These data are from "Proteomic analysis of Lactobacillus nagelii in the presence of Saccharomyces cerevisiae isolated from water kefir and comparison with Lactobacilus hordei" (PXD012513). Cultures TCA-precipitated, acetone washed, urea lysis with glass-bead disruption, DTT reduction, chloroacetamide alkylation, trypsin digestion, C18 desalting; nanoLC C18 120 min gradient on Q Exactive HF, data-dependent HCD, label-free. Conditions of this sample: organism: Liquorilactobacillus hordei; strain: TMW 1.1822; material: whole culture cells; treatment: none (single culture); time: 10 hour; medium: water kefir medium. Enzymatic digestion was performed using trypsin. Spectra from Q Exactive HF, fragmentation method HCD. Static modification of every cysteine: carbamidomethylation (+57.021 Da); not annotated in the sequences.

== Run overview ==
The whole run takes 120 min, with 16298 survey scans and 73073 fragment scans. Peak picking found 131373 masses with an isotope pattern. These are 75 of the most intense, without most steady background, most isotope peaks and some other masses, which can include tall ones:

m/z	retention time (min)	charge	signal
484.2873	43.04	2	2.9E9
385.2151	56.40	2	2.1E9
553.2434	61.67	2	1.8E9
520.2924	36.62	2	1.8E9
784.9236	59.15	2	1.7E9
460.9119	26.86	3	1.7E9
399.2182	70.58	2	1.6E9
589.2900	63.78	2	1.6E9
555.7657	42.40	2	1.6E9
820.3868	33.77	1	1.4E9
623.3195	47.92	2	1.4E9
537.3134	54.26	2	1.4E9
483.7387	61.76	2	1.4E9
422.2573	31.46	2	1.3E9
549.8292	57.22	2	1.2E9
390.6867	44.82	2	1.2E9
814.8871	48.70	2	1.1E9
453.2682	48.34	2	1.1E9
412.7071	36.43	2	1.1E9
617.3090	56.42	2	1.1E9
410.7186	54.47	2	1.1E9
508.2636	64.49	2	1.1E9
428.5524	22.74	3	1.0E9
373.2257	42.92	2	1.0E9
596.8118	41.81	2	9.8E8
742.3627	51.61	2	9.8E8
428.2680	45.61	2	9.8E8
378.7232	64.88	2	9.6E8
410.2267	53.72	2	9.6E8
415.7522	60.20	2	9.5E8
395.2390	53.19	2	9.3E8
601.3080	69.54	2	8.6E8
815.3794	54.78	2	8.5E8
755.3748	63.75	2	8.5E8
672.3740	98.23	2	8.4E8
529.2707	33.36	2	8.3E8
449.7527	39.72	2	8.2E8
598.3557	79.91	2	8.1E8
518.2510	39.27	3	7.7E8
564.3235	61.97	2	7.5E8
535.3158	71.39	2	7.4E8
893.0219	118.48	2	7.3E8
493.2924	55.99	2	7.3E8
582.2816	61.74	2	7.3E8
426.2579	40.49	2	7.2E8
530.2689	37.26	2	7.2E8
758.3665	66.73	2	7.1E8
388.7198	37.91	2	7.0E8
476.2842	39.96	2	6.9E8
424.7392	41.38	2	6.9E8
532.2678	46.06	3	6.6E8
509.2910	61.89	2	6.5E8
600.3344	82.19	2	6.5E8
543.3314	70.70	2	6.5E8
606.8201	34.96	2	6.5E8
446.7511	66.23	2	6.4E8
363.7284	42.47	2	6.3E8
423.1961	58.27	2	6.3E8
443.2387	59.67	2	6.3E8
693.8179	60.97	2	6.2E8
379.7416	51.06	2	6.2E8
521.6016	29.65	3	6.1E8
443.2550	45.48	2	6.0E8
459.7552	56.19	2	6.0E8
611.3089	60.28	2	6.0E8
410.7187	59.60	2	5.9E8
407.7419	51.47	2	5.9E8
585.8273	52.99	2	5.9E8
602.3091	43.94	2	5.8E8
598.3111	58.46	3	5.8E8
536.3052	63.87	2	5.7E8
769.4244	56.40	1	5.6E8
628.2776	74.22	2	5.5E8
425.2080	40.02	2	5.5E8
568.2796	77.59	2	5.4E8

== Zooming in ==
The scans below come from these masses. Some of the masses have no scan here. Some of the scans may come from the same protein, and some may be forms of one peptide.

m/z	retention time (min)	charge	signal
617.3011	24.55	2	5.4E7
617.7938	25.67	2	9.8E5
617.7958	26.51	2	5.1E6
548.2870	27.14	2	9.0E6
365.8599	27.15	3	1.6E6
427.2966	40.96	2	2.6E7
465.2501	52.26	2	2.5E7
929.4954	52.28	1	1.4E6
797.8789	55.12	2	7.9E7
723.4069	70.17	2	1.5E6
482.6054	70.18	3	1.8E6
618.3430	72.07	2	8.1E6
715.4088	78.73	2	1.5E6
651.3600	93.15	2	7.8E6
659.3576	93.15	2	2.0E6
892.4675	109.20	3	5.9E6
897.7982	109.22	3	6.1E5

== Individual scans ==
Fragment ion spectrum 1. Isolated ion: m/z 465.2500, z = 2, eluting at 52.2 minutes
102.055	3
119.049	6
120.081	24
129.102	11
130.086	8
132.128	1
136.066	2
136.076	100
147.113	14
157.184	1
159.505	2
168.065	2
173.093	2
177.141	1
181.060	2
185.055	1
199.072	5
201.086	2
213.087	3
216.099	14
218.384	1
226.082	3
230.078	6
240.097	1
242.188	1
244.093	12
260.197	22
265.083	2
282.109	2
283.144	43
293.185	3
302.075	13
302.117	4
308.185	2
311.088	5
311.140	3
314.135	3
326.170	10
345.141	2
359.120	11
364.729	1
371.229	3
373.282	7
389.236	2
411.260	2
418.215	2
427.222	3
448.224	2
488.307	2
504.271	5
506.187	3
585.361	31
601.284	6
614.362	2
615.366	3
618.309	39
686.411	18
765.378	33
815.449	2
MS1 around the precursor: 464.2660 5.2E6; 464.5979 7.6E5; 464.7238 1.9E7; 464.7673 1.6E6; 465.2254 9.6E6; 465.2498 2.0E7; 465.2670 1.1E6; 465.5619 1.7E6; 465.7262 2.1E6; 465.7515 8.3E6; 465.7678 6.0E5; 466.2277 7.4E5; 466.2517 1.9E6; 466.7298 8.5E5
Peaks accounted for:
147.11	y1 +K
260.20	y2 +L
373.28	y3 +I
488.31	y4 +D
585.36	y5 +P
293.19	y5^2+
686.41	y6 +T
815.45	y7 +E
244.09	b2 +NE
345.14	b3 +T
129.10	y1-H2O
130.09	y1-NH3
242.19	y2-H2O
226.08	b2-H2O
765.38	b7-H2O
216.10	a2
314.14	int. TPD
326.17	int. PDI
427.22	int. TPDI
102.06	imm(E)
What it could be: {"NETPDILK": 0.99}
Protein: DNA-binding response regulator (BSQ49_10245, A0A3S6QR55, Liquorilactobacillus hordei)

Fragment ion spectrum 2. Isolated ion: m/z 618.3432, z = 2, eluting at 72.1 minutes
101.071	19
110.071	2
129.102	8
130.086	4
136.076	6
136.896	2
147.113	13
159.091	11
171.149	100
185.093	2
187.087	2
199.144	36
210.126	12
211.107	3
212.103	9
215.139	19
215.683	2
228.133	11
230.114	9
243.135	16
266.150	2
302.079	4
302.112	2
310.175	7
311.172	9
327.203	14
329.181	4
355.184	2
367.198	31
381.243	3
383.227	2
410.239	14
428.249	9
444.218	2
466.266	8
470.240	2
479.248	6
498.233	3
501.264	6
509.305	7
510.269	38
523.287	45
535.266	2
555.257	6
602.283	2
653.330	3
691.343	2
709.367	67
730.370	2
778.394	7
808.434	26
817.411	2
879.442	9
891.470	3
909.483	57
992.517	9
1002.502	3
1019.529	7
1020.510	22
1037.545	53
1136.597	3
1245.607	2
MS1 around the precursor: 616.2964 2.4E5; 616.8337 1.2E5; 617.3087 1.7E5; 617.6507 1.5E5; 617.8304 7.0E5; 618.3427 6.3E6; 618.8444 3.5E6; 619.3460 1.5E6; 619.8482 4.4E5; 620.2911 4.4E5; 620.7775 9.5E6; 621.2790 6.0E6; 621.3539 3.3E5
Peaks accounted for:
147.11	y1 +K
310.18	y2 +Y
367.20	y3 +G
466.27	y4 +V
523.29	y5 +G
709.37	y6 +W
355.18	y6^2+
808.43	y7 +V
909.48	y8 +T
1037.55	y9 +Q
199.14	b2 +VV
327.20	b3 +Q
428.25	b4 +T
129.10	y1-H2O
130.09	y1-NH3
891.47	y8-H2O
1019.53	y9-H2O
1020.51	y9-NH3
510.27	y9-H2O^2+
410.24	b4-H2O
509.31	b5-H2O
171.15	a2
212.10	int. QT-H2O
228.13	int. VQ
230.11	int. QT
311.17	int. VQT-H2O
329.18	int. VQT
101.07	imm(Q)
136.08	imm(Y)
159.09	imm(W)
What it could be: {"VVQTVWGVGYK": 0.99}
Protein: DNA-binding response regulator (BSQ49_10245, A0A3S6QR55, Liquorilactobacillus hordei)

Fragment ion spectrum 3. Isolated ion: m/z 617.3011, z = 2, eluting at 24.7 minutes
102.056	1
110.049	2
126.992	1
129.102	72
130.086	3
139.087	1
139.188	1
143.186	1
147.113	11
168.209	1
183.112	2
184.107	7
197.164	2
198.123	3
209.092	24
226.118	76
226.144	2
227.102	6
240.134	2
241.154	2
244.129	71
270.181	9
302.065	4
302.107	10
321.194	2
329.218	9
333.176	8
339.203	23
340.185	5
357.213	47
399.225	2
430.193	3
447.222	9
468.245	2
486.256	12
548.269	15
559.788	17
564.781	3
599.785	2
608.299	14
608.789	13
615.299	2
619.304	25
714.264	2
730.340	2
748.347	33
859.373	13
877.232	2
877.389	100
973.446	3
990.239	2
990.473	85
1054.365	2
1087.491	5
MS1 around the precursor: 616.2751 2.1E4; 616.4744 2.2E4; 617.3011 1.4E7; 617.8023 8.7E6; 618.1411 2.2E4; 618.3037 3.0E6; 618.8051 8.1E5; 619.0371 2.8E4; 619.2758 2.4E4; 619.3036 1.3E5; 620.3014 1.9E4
Peaks accounted for:
147.11	y1 +K
333.18	y3 +GE
447.22	y4 +N
548.27	y5 +T
619.30	y6 +A
748.35	y7 +E
877.39	y8 +E
990.47	y9 +I
559.79	y10^2+ +K
244.13	b2 +DK
357.21	b3 +I
486.26	b4 +E
615.30	b5 +E
1087.49	b10
129.10	y1-H2O
130.09	y1-NH3
430.19	y4-NH3
730.34	y7-H2O
859.37	y8-H2O
973.45	y9-NH3
226.12	b2-H2O
227.10	b2-NH3
339.20	b3-H2O
340.19	b3-NH3
468.25	b4-H2O
329.22	a3
608.30	precursor-H2O^2+
608.79	precursor-NH3^2+
102.06	imm(E)
What it could be: {"DKIEEATNGEK": 0.99}
Protein: DNA-binding response regulator (BSQ49_10245, A0A3S6QR55, Liquorilactobacillus hordei)

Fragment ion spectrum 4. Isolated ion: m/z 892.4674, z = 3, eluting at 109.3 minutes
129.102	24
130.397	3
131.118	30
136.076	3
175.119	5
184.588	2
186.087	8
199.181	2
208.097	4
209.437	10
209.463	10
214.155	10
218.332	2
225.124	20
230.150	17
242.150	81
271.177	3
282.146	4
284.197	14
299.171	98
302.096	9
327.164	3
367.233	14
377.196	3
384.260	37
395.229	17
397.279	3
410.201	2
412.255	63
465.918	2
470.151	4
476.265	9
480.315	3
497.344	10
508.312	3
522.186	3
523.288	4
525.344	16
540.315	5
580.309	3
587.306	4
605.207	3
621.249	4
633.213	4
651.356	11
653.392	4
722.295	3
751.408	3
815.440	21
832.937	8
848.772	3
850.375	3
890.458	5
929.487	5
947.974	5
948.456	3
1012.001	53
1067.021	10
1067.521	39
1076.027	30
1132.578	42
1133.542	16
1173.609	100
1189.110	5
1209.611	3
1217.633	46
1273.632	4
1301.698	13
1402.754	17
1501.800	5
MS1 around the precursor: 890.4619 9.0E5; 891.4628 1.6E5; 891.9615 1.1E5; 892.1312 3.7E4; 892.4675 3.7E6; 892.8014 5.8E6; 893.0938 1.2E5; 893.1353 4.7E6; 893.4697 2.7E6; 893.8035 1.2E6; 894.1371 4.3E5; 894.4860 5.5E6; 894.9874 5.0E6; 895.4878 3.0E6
Peaks accounted for:
175.12	y1 +R
377.20	y3 +MA
476.27	y4 +V
815.44	y7 +PLE
929.49	y8 +N
1173.61	y10 +PF
587.31	y10^2+
1301.70	y11 +K
651.36	y11^2+
1402.75	y12 +T
1501.80	y13 +V
751.41	y13^2+
832.94	y14^2+ +Y
890.46	y15^2+ +D
947.97	y16^2+ +D
1012.00	y18^2+ +GA
1076.03	y19^2+ +Q
1132.58	y20^2+ +I
1189.11	y21^2+ +L
1217.63	y22^2+ +G
242.15	b2 +IQ
299.17	b3 +G
412.26	b4 +L
525.34	b5 +I
653.39	b6 +Q
1273.63	b12
1067.02	y19-H2O^2+
1067.52	y19-NH3^2+
225.12	b2-NH3
282.15	b3-NH3
395.23	b4-NH3
508.31	b5-NH3
214.16	a2
271.18	a3
384.26	a4
497.34	a5
186.09	int. QG
230.15	int. TK
284.20	int. GLI
302.10	int. ADD
136.08	imm(Y)
What it could be: {"IQGLIQGADDYVTKPFNPLEVMAR": 0.99}
Protein: DNA-binding response regulator (BSQ49_10245, A0A3S6QR55, Liquorilactobacillus hordei)

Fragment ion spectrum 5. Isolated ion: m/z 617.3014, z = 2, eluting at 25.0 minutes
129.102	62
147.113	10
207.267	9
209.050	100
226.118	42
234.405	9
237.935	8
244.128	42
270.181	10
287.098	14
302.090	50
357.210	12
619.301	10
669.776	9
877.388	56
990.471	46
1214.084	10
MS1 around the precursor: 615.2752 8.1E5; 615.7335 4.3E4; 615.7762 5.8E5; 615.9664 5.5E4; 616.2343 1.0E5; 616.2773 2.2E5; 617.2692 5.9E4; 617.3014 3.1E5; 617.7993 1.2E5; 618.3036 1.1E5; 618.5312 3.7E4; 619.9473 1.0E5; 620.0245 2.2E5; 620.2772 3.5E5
Same precursor as scan 3 and at about the same time. Shared peaks include scan 3's b2, b3, y1, y6, y8 and y9.
Peaks accounted for:
147.11	y1 +K
619.30	y6
877.39	y8 +EE
990.47	y9 +I
244.13	b2 +DK
357.21	b3 +I
129.10	y1-H2O
226.12	b2-H2O
What it could be: {"DKIEEATNGEK": 0.90}
Protein: DNA-binding response regulator (BSQ49_10245, A0A3S6QR55, Liquorilactobacillus hordei)

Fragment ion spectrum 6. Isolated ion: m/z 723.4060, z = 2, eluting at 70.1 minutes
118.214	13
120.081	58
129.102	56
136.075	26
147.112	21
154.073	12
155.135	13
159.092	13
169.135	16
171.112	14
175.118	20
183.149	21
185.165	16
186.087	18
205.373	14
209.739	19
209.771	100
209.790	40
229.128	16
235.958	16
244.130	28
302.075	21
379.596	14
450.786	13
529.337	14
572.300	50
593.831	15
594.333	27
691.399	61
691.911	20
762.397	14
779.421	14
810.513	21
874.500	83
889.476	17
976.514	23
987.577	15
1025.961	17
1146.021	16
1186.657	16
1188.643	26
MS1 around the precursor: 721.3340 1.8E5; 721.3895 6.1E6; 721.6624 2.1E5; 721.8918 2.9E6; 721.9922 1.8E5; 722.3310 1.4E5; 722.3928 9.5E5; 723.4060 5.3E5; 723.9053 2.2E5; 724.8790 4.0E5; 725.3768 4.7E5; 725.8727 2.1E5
Peaks accounted for:
147.11	y1 +K
874.50	y8
987.58	y9 +I
244.13	b2 +KD
572.30	b5 +SQI
129.10	y1-H2O
691.40	precursor-CH4SO^2+
What it could be: {"KDSQIPVLM(ox)LSAK": 0.90}
Protein: DNA-binding response regulator (BSQ49_10245, A0A3S6QR55, Liquorilactobacillus hordei)

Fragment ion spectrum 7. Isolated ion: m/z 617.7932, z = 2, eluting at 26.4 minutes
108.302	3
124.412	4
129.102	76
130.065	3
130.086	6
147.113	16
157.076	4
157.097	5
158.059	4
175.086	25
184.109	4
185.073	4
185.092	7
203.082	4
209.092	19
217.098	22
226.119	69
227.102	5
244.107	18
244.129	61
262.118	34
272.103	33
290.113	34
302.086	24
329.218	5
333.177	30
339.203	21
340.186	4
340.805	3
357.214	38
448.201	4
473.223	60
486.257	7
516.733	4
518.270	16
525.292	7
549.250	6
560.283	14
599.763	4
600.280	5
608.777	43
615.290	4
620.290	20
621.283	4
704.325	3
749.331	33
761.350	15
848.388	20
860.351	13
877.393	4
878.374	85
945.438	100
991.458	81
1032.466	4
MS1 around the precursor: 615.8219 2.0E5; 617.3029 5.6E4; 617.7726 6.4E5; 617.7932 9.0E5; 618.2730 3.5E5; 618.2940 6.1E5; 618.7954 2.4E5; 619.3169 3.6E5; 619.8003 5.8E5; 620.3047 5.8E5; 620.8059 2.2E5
Relative to scan 5, the neutral mass is about 0.98 Da heavier. Shared peaks include that scan's b2, b3 and y1. Shifted by that mass: that scan's y6 to 620.29, y8 to 878.37, y9 to 991.46.
Peaks accounted for:
147.11	y1 +K
333.18	y3 +GE
448.20	y4 +N(deam)
549.25	y5 +T
620.29	y6 +A
749.33	y7 +E
878.37	y8 +E
991.46	y9 +I
560.28	y10^2+ +K
244.13	b2 +DK
357.21	b3 +I
486.26	b4 +E
615.29	b5 +E
129.10	y1-H2O
130.09	y1-NH3
860.35	y8-H2O
226.12	b2-H2O
227.10	b2-NH3
339.20	b3-H2O
340.19	b3-NH3
329.22	a3
What it could be: {"DKIEEATN(deam)GEK": 0.99}
Protein: DNA-binding response regulator (BSQ49_10245, A0A3S6QR55, Liquorilactobacillus hordei)

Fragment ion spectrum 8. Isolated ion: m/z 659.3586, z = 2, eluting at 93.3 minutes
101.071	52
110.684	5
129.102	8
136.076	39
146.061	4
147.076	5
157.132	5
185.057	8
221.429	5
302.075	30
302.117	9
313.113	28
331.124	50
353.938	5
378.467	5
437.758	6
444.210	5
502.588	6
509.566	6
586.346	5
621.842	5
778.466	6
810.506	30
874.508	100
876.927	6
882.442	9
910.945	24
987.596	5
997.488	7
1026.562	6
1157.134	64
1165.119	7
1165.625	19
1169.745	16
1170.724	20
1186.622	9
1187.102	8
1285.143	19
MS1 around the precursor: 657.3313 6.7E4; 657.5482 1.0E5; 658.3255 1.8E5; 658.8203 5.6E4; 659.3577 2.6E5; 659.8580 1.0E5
Relative to scan 6, the neutral mass is about 128.09 Da lighter. The peaks in common include that scan's y8 and y9. Shifted by that mass: that scan's b5 to 444.21 (b4 here).
Peaks accounted for:
874.51	y8
437.76	y8^2+
987.60	y9 +I
331.12	b3 +DSQ
444.21	b4 +I
129.10	y1-H2O
810.51	y8-CH4SO
185.06	b2-H2O
313.11	b3-H2O
882.44	b8-H2O
101.07	imm(Q)
What it could be: {"DSQIPVLM(ox)LSAK": 0.60}
Protein: DNA-binding response regulator (BSQ49_10245, A0A3S6QR55, Liquorilactobacillus hordei), if the peptide is right

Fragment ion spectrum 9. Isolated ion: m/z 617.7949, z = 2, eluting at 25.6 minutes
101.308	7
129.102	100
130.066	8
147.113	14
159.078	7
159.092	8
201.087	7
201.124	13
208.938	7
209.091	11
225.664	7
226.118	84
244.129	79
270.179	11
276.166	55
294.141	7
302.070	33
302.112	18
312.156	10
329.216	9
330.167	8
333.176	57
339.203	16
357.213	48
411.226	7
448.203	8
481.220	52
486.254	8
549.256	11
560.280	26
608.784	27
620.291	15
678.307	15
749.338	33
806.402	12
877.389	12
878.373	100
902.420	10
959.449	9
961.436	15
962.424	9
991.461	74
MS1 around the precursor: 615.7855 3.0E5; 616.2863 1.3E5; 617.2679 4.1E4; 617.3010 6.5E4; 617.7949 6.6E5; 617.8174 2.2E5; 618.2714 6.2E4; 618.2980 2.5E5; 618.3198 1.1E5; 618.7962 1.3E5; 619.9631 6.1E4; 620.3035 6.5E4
Same precursor as scan 7. Shared peaks include that scan's y3, y4, y5, y6, y7, y8, y9 and y10^2+.
Peaks accounted for:
147.11	y1 +K
333.18	y3 +GE
448.20	y4 +N(deam)
549.26	y5 +T
620.29	y6 +A
749.34	y7 +E
878.37	y8 +E
991.46	y9 +I
560.28	y10^2+ +K
244.13	b2 +DK
357.21	b3 +I
486.25	b4 +E
902.42	b8
959.45	b9 +G
129.10	y1-H2O
226.12	b2-H2O
339.20	b3-H2O
329.22	a3
608.78	precursor-H2O^2+
201.09	int. EA
What it could be: {"DKIEEATN(deam)GEK": 0.99}
Protein: DNA-binding response regulator (BSQ49_10245, A0A3S6QR55, Liquorilactobacillus hordei)

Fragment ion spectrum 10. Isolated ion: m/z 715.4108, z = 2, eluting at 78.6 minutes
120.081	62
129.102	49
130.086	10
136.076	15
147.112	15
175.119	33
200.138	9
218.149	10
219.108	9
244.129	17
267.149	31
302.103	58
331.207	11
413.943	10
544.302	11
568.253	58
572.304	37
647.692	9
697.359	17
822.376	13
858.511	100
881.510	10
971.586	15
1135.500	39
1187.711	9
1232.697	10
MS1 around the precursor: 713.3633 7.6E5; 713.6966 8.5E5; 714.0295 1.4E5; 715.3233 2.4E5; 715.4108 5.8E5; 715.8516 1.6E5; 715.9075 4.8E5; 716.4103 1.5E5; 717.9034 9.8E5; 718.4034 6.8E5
Relative to scan 6, this peptide measures about 15.99 Da lighter. Shared peaks include scan 6's b2, b5 and y1. Moved by the same mass: that scan's y8 to 858.51, y9 to 971.59.
Peaks accounted for:
147.11	y1 +K
218.15	y2 +A
858.51	y8
971.59	y9 +I
244.13	b2 +KD
572.30	b5 +SQI
881.51	b8 +PVL
129.10	y1-H2O
130.09	y1-NH3
200.14	y2-H2O
What it could be: {"KDSQIPVLMLSAK": 0.99}
Protein: DNA-binding response regulator (BSQ49_10245, A0A3S6QR55, Liquorilactobacillus hordei)

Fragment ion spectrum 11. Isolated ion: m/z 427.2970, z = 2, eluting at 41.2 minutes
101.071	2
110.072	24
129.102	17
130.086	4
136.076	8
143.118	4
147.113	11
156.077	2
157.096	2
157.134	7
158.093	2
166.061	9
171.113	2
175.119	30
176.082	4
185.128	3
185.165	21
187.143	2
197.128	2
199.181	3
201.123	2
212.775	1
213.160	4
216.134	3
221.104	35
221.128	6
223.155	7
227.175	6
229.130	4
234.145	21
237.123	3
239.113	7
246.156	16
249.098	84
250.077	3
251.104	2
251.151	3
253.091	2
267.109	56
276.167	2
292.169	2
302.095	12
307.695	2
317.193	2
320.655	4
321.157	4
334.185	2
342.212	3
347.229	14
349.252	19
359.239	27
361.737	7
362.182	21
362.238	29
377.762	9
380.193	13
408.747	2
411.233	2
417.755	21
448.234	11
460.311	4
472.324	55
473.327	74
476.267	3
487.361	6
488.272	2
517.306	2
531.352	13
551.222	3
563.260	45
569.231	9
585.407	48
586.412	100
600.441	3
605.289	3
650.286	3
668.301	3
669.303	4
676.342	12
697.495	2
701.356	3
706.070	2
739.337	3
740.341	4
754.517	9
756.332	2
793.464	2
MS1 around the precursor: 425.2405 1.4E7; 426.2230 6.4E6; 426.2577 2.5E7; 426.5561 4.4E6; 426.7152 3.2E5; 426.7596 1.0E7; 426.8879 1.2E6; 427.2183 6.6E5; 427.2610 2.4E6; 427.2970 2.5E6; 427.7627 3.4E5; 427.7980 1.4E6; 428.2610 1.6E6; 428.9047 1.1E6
Peaks accounted for:
147.11	y1 +K
487.36	y4 +VIK
600.44	y5 +L
697.50	y6 +P
349.25	y6^2+
754.52	y7 +G
377.76	y7^2+
157.10	b2 +VG
130.09	y1-NH3
129.10	a2
What it could be: {"VGPLVIKK": 0.90}
Protein: DNA-binding response regulator (BSQ49_10245, A0A3S6QR55, Liquorilactobacillus hordei)
Probable second peptide in the scan: EHLLLAR, charge 2, m/z 426.26; its peaks: y1 175.12, y2 246.16, b2 267.11, y3 359.24, b3 380.19, y4 472.32, y5 585.41

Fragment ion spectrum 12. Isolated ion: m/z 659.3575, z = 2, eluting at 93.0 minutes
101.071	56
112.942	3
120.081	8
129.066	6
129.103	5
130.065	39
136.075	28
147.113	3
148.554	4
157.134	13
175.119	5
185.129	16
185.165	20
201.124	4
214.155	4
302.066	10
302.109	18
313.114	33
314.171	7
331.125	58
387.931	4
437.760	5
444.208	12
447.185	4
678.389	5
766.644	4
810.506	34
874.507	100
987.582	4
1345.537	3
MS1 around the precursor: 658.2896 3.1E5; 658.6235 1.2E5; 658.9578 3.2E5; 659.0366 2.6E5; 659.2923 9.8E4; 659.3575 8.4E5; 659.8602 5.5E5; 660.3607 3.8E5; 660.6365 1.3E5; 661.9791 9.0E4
Relative to scan 6, the neutral mass is about 128.10 Da lighter. Shared peaks include scan 6's y1, y8 and y9. Moved by the same mass: scan 6's b5 to 444.21 (b4 here).
Peaks accounted for:
147.11	y1 +K
678.39	y6
874.51	y8 +PV
437.76	y8^2+
987.58	y9 +I
331.13	b3 +DSQ
444.21	b4 +I
129.10	y1-H2O
201.12	y2-NH3
810.51	y8-CH4SO
313.11	b3-H2O
101.07	imm(Q)
What it could be: {"DSQIPVLM(ox)LSAK": 0.90}
Protein: DNA-binding response regulator (BSQ49_10245, A0A3S6QR55, Liquorilactobacillus hordei)

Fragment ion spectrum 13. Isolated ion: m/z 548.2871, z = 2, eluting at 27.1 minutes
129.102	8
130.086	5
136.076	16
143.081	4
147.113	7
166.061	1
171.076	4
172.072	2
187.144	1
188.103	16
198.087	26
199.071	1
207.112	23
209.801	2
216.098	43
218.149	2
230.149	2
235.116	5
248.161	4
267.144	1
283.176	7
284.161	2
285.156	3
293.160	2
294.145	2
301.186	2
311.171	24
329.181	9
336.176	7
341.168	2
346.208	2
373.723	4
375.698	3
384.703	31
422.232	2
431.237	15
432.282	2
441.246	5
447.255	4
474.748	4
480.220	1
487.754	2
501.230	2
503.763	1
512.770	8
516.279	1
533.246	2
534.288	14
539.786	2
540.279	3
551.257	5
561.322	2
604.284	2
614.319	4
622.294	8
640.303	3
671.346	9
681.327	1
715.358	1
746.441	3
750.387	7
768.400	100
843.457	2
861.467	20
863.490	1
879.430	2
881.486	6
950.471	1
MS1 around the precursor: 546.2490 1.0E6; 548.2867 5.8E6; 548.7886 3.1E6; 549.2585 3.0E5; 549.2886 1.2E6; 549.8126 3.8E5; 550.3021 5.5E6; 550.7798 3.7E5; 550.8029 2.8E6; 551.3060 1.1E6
Peaks accounted for:
147.11	y1 +K
248.16	y2 +T
432.28	y4 +AI
561.32	y5 +E
746.44	y7 +GK
373.72	y7^2+
861.47	y8 +N(deam)
431.24	y8^2+
512.77	y9^2+ +Y
129.10	y1-H2O
130.09	y1-NH3
230.15	y2-H2O
843.46	y8-H2O
422.23	y8-H2O^2+
503.76	y9-H2O^2+
207.11	a2
311.17	int. KEA-H2O
329.18	int. KEA
136.08	imm(Y)
What it could be: {"AYN(deam)GKEAITK": 0.95}
Protein: DNA-binding response regulator (BSQ49_10245, A0A3S6QR55, Liquorilactobacillus hordei)

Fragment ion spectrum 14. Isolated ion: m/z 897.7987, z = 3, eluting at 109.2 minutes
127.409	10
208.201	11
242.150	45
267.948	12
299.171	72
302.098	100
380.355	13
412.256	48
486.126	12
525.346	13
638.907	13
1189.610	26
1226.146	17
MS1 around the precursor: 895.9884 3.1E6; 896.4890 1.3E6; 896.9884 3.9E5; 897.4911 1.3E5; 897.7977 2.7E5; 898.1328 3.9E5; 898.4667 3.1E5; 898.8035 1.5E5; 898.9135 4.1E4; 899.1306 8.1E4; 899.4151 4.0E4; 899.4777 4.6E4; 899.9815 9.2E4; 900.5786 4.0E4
Relative to scan 4, the neutral mass is about 15.99 Da heavier. The peaks in common include scan 4's b2, b3, b4 and b5. Shifted by that mass: that scan's y10 to 1189.61.
Peaks accounted for:
1189.61	y10
242.15	b2 +IQ
299.17	b3 +G
412.26	b4 +L
525.35	b5 +I
302.10	int. ADD
What it could be: {"IQGLIQGADDYVTKPFNPLEVM(ox)AR": 0.60}
Protein: DNA-binding response regulator (BSQ49_10245, A0A3S6QR55, Liquorilactobacillus hordei), if the peptide is right

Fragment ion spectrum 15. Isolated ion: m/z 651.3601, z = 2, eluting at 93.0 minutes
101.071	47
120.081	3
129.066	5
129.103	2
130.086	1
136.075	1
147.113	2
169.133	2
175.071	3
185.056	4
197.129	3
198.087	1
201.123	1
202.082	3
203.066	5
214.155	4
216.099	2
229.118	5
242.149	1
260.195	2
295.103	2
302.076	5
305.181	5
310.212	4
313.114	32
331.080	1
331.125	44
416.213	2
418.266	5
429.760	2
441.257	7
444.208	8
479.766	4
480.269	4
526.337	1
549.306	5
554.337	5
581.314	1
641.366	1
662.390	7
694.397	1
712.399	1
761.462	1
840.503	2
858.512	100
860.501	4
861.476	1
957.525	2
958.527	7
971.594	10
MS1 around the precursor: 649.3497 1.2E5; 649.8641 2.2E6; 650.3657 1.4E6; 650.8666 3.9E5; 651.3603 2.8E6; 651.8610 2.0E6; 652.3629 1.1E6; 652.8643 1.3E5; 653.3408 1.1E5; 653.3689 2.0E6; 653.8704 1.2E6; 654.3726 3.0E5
Against scan 12, the neutral mass is about 15.99 Da lighter. Recurring here: that scan's b3, b4 and y1. Shifted by that mass, divided by the ion's charge: that scan's y6 to 662.39, y8 to 858.51, y8^2+ to 429.76, y9 to 971.59.
Peaks accounted for:
147.11	y1 +K
305.18	y3 +SA
418.27	y4 +L
549.31	y5 +M
662.39	y6 +L
761.46	y7 +V
858.51	y8 +P
429.76	y8^2+
971.59	y9 +I
203.07	b2 +DS
331.13	b3 +Q
444.21	b4 +I
129.10	y1-H2O
130.09	y1-NH3
201.12	y2-NH3
840.50	y8-H2O
185.06	b2-H2O
313.11	b3-H2O
175.07	a2
416.21	a4
169.13	int. PV-CO
197.13	int. PV
198.09	int. SQ-H2O
214.16	int. QI-CO
216.10	int. SQ
242.15	int. QI
310.21	int. IPV
554.34	int. PVLML
641.37	int. PVLMLS
101.07	imm(Q)
What it could be: {"DSQIPVLMLSAK": 0.99}
Protein: DNA-binding response regulator (BSQ49_10245, A0A3S6QR55, Liquorilactobacillus hordei)

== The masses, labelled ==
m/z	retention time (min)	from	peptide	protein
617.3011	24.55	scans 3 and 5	DKIEEATNGEK	DNA-binding response regulator (A0A3S6QR55)
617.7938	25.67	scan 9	DKIEEATN(deam)GEK	DNA-binding response regulator (A0A3S6QR55)
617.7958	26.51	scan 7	DKIEEATN(deam)GEK	DNA-binding response regulator (A0A3S6QR55)
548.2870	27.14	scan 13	AYN(deam)GKEAITK	DNA-binding response regulator (A0A3S6QR55)
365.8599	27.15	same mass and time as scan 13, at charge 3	AYN(deam)GKEAITK	DNA-binding response regulator (A0A3S6QR55)
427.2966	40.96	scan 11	VGPLVIKK	DNA-binding response regulator (A0A3S6QR55)
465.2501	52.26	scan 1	NETPDILK	DNA-binding response regulator (A0A3S6QR55)
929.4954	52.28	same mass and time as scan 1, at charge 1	NETPDILK	DNA-binding response regulator (A0A3S6QR55)
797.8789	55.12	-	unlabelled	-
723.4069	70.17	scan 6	KDSQIPVLM(ox)LSAK	DNA-binding response regulator (A0A3S6QR55)
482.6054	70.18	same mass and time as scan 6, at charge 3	KDSQIPVLM(ox)LSAK	DNA-binding response regulator (A0A3S6QR55)
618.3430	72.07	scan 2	VVQTVWGVGYK	DNA-binding response regulator (A0A3S6QR55)
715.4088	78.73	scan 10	KDSQIPVLMLSAK	DNA-binding response regulator (A0A3S6QR55)
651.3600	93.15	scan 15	DSQIPVLMLSAK	DNA-binding response regulator (A0A3S6QR55)
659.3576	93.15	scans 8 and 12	DSQIPVLM(ox)LSAK	DNA-binding response regulator (A0A3S6QR55)
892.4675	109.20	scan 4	IQGLIQGADDYVTKPFNPLEVMAR	DNA-binding response regulator (A0A3S6QR55)
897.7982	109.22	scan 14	IQGLIQGADDYVTKPFNPLEVM(ox)AR (uncertain)	DNA-binding response regulator (A0A3S6QR55), if the peptide is right

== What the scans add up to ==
- Scans 1, 2, 3, 4, 5, 6, 7, 9, 10, 11, 12, 13 and 15: 8 peptides of DNA-binding response regulator (BSQ49_10245, A0A3S6QR55, Liquorilactobacillus hordei). These scans cover residues 30-39, 69-81, 88-111, 125-140 and 204-225 of its 229 residues. Scans 8 and 14 may belong here too.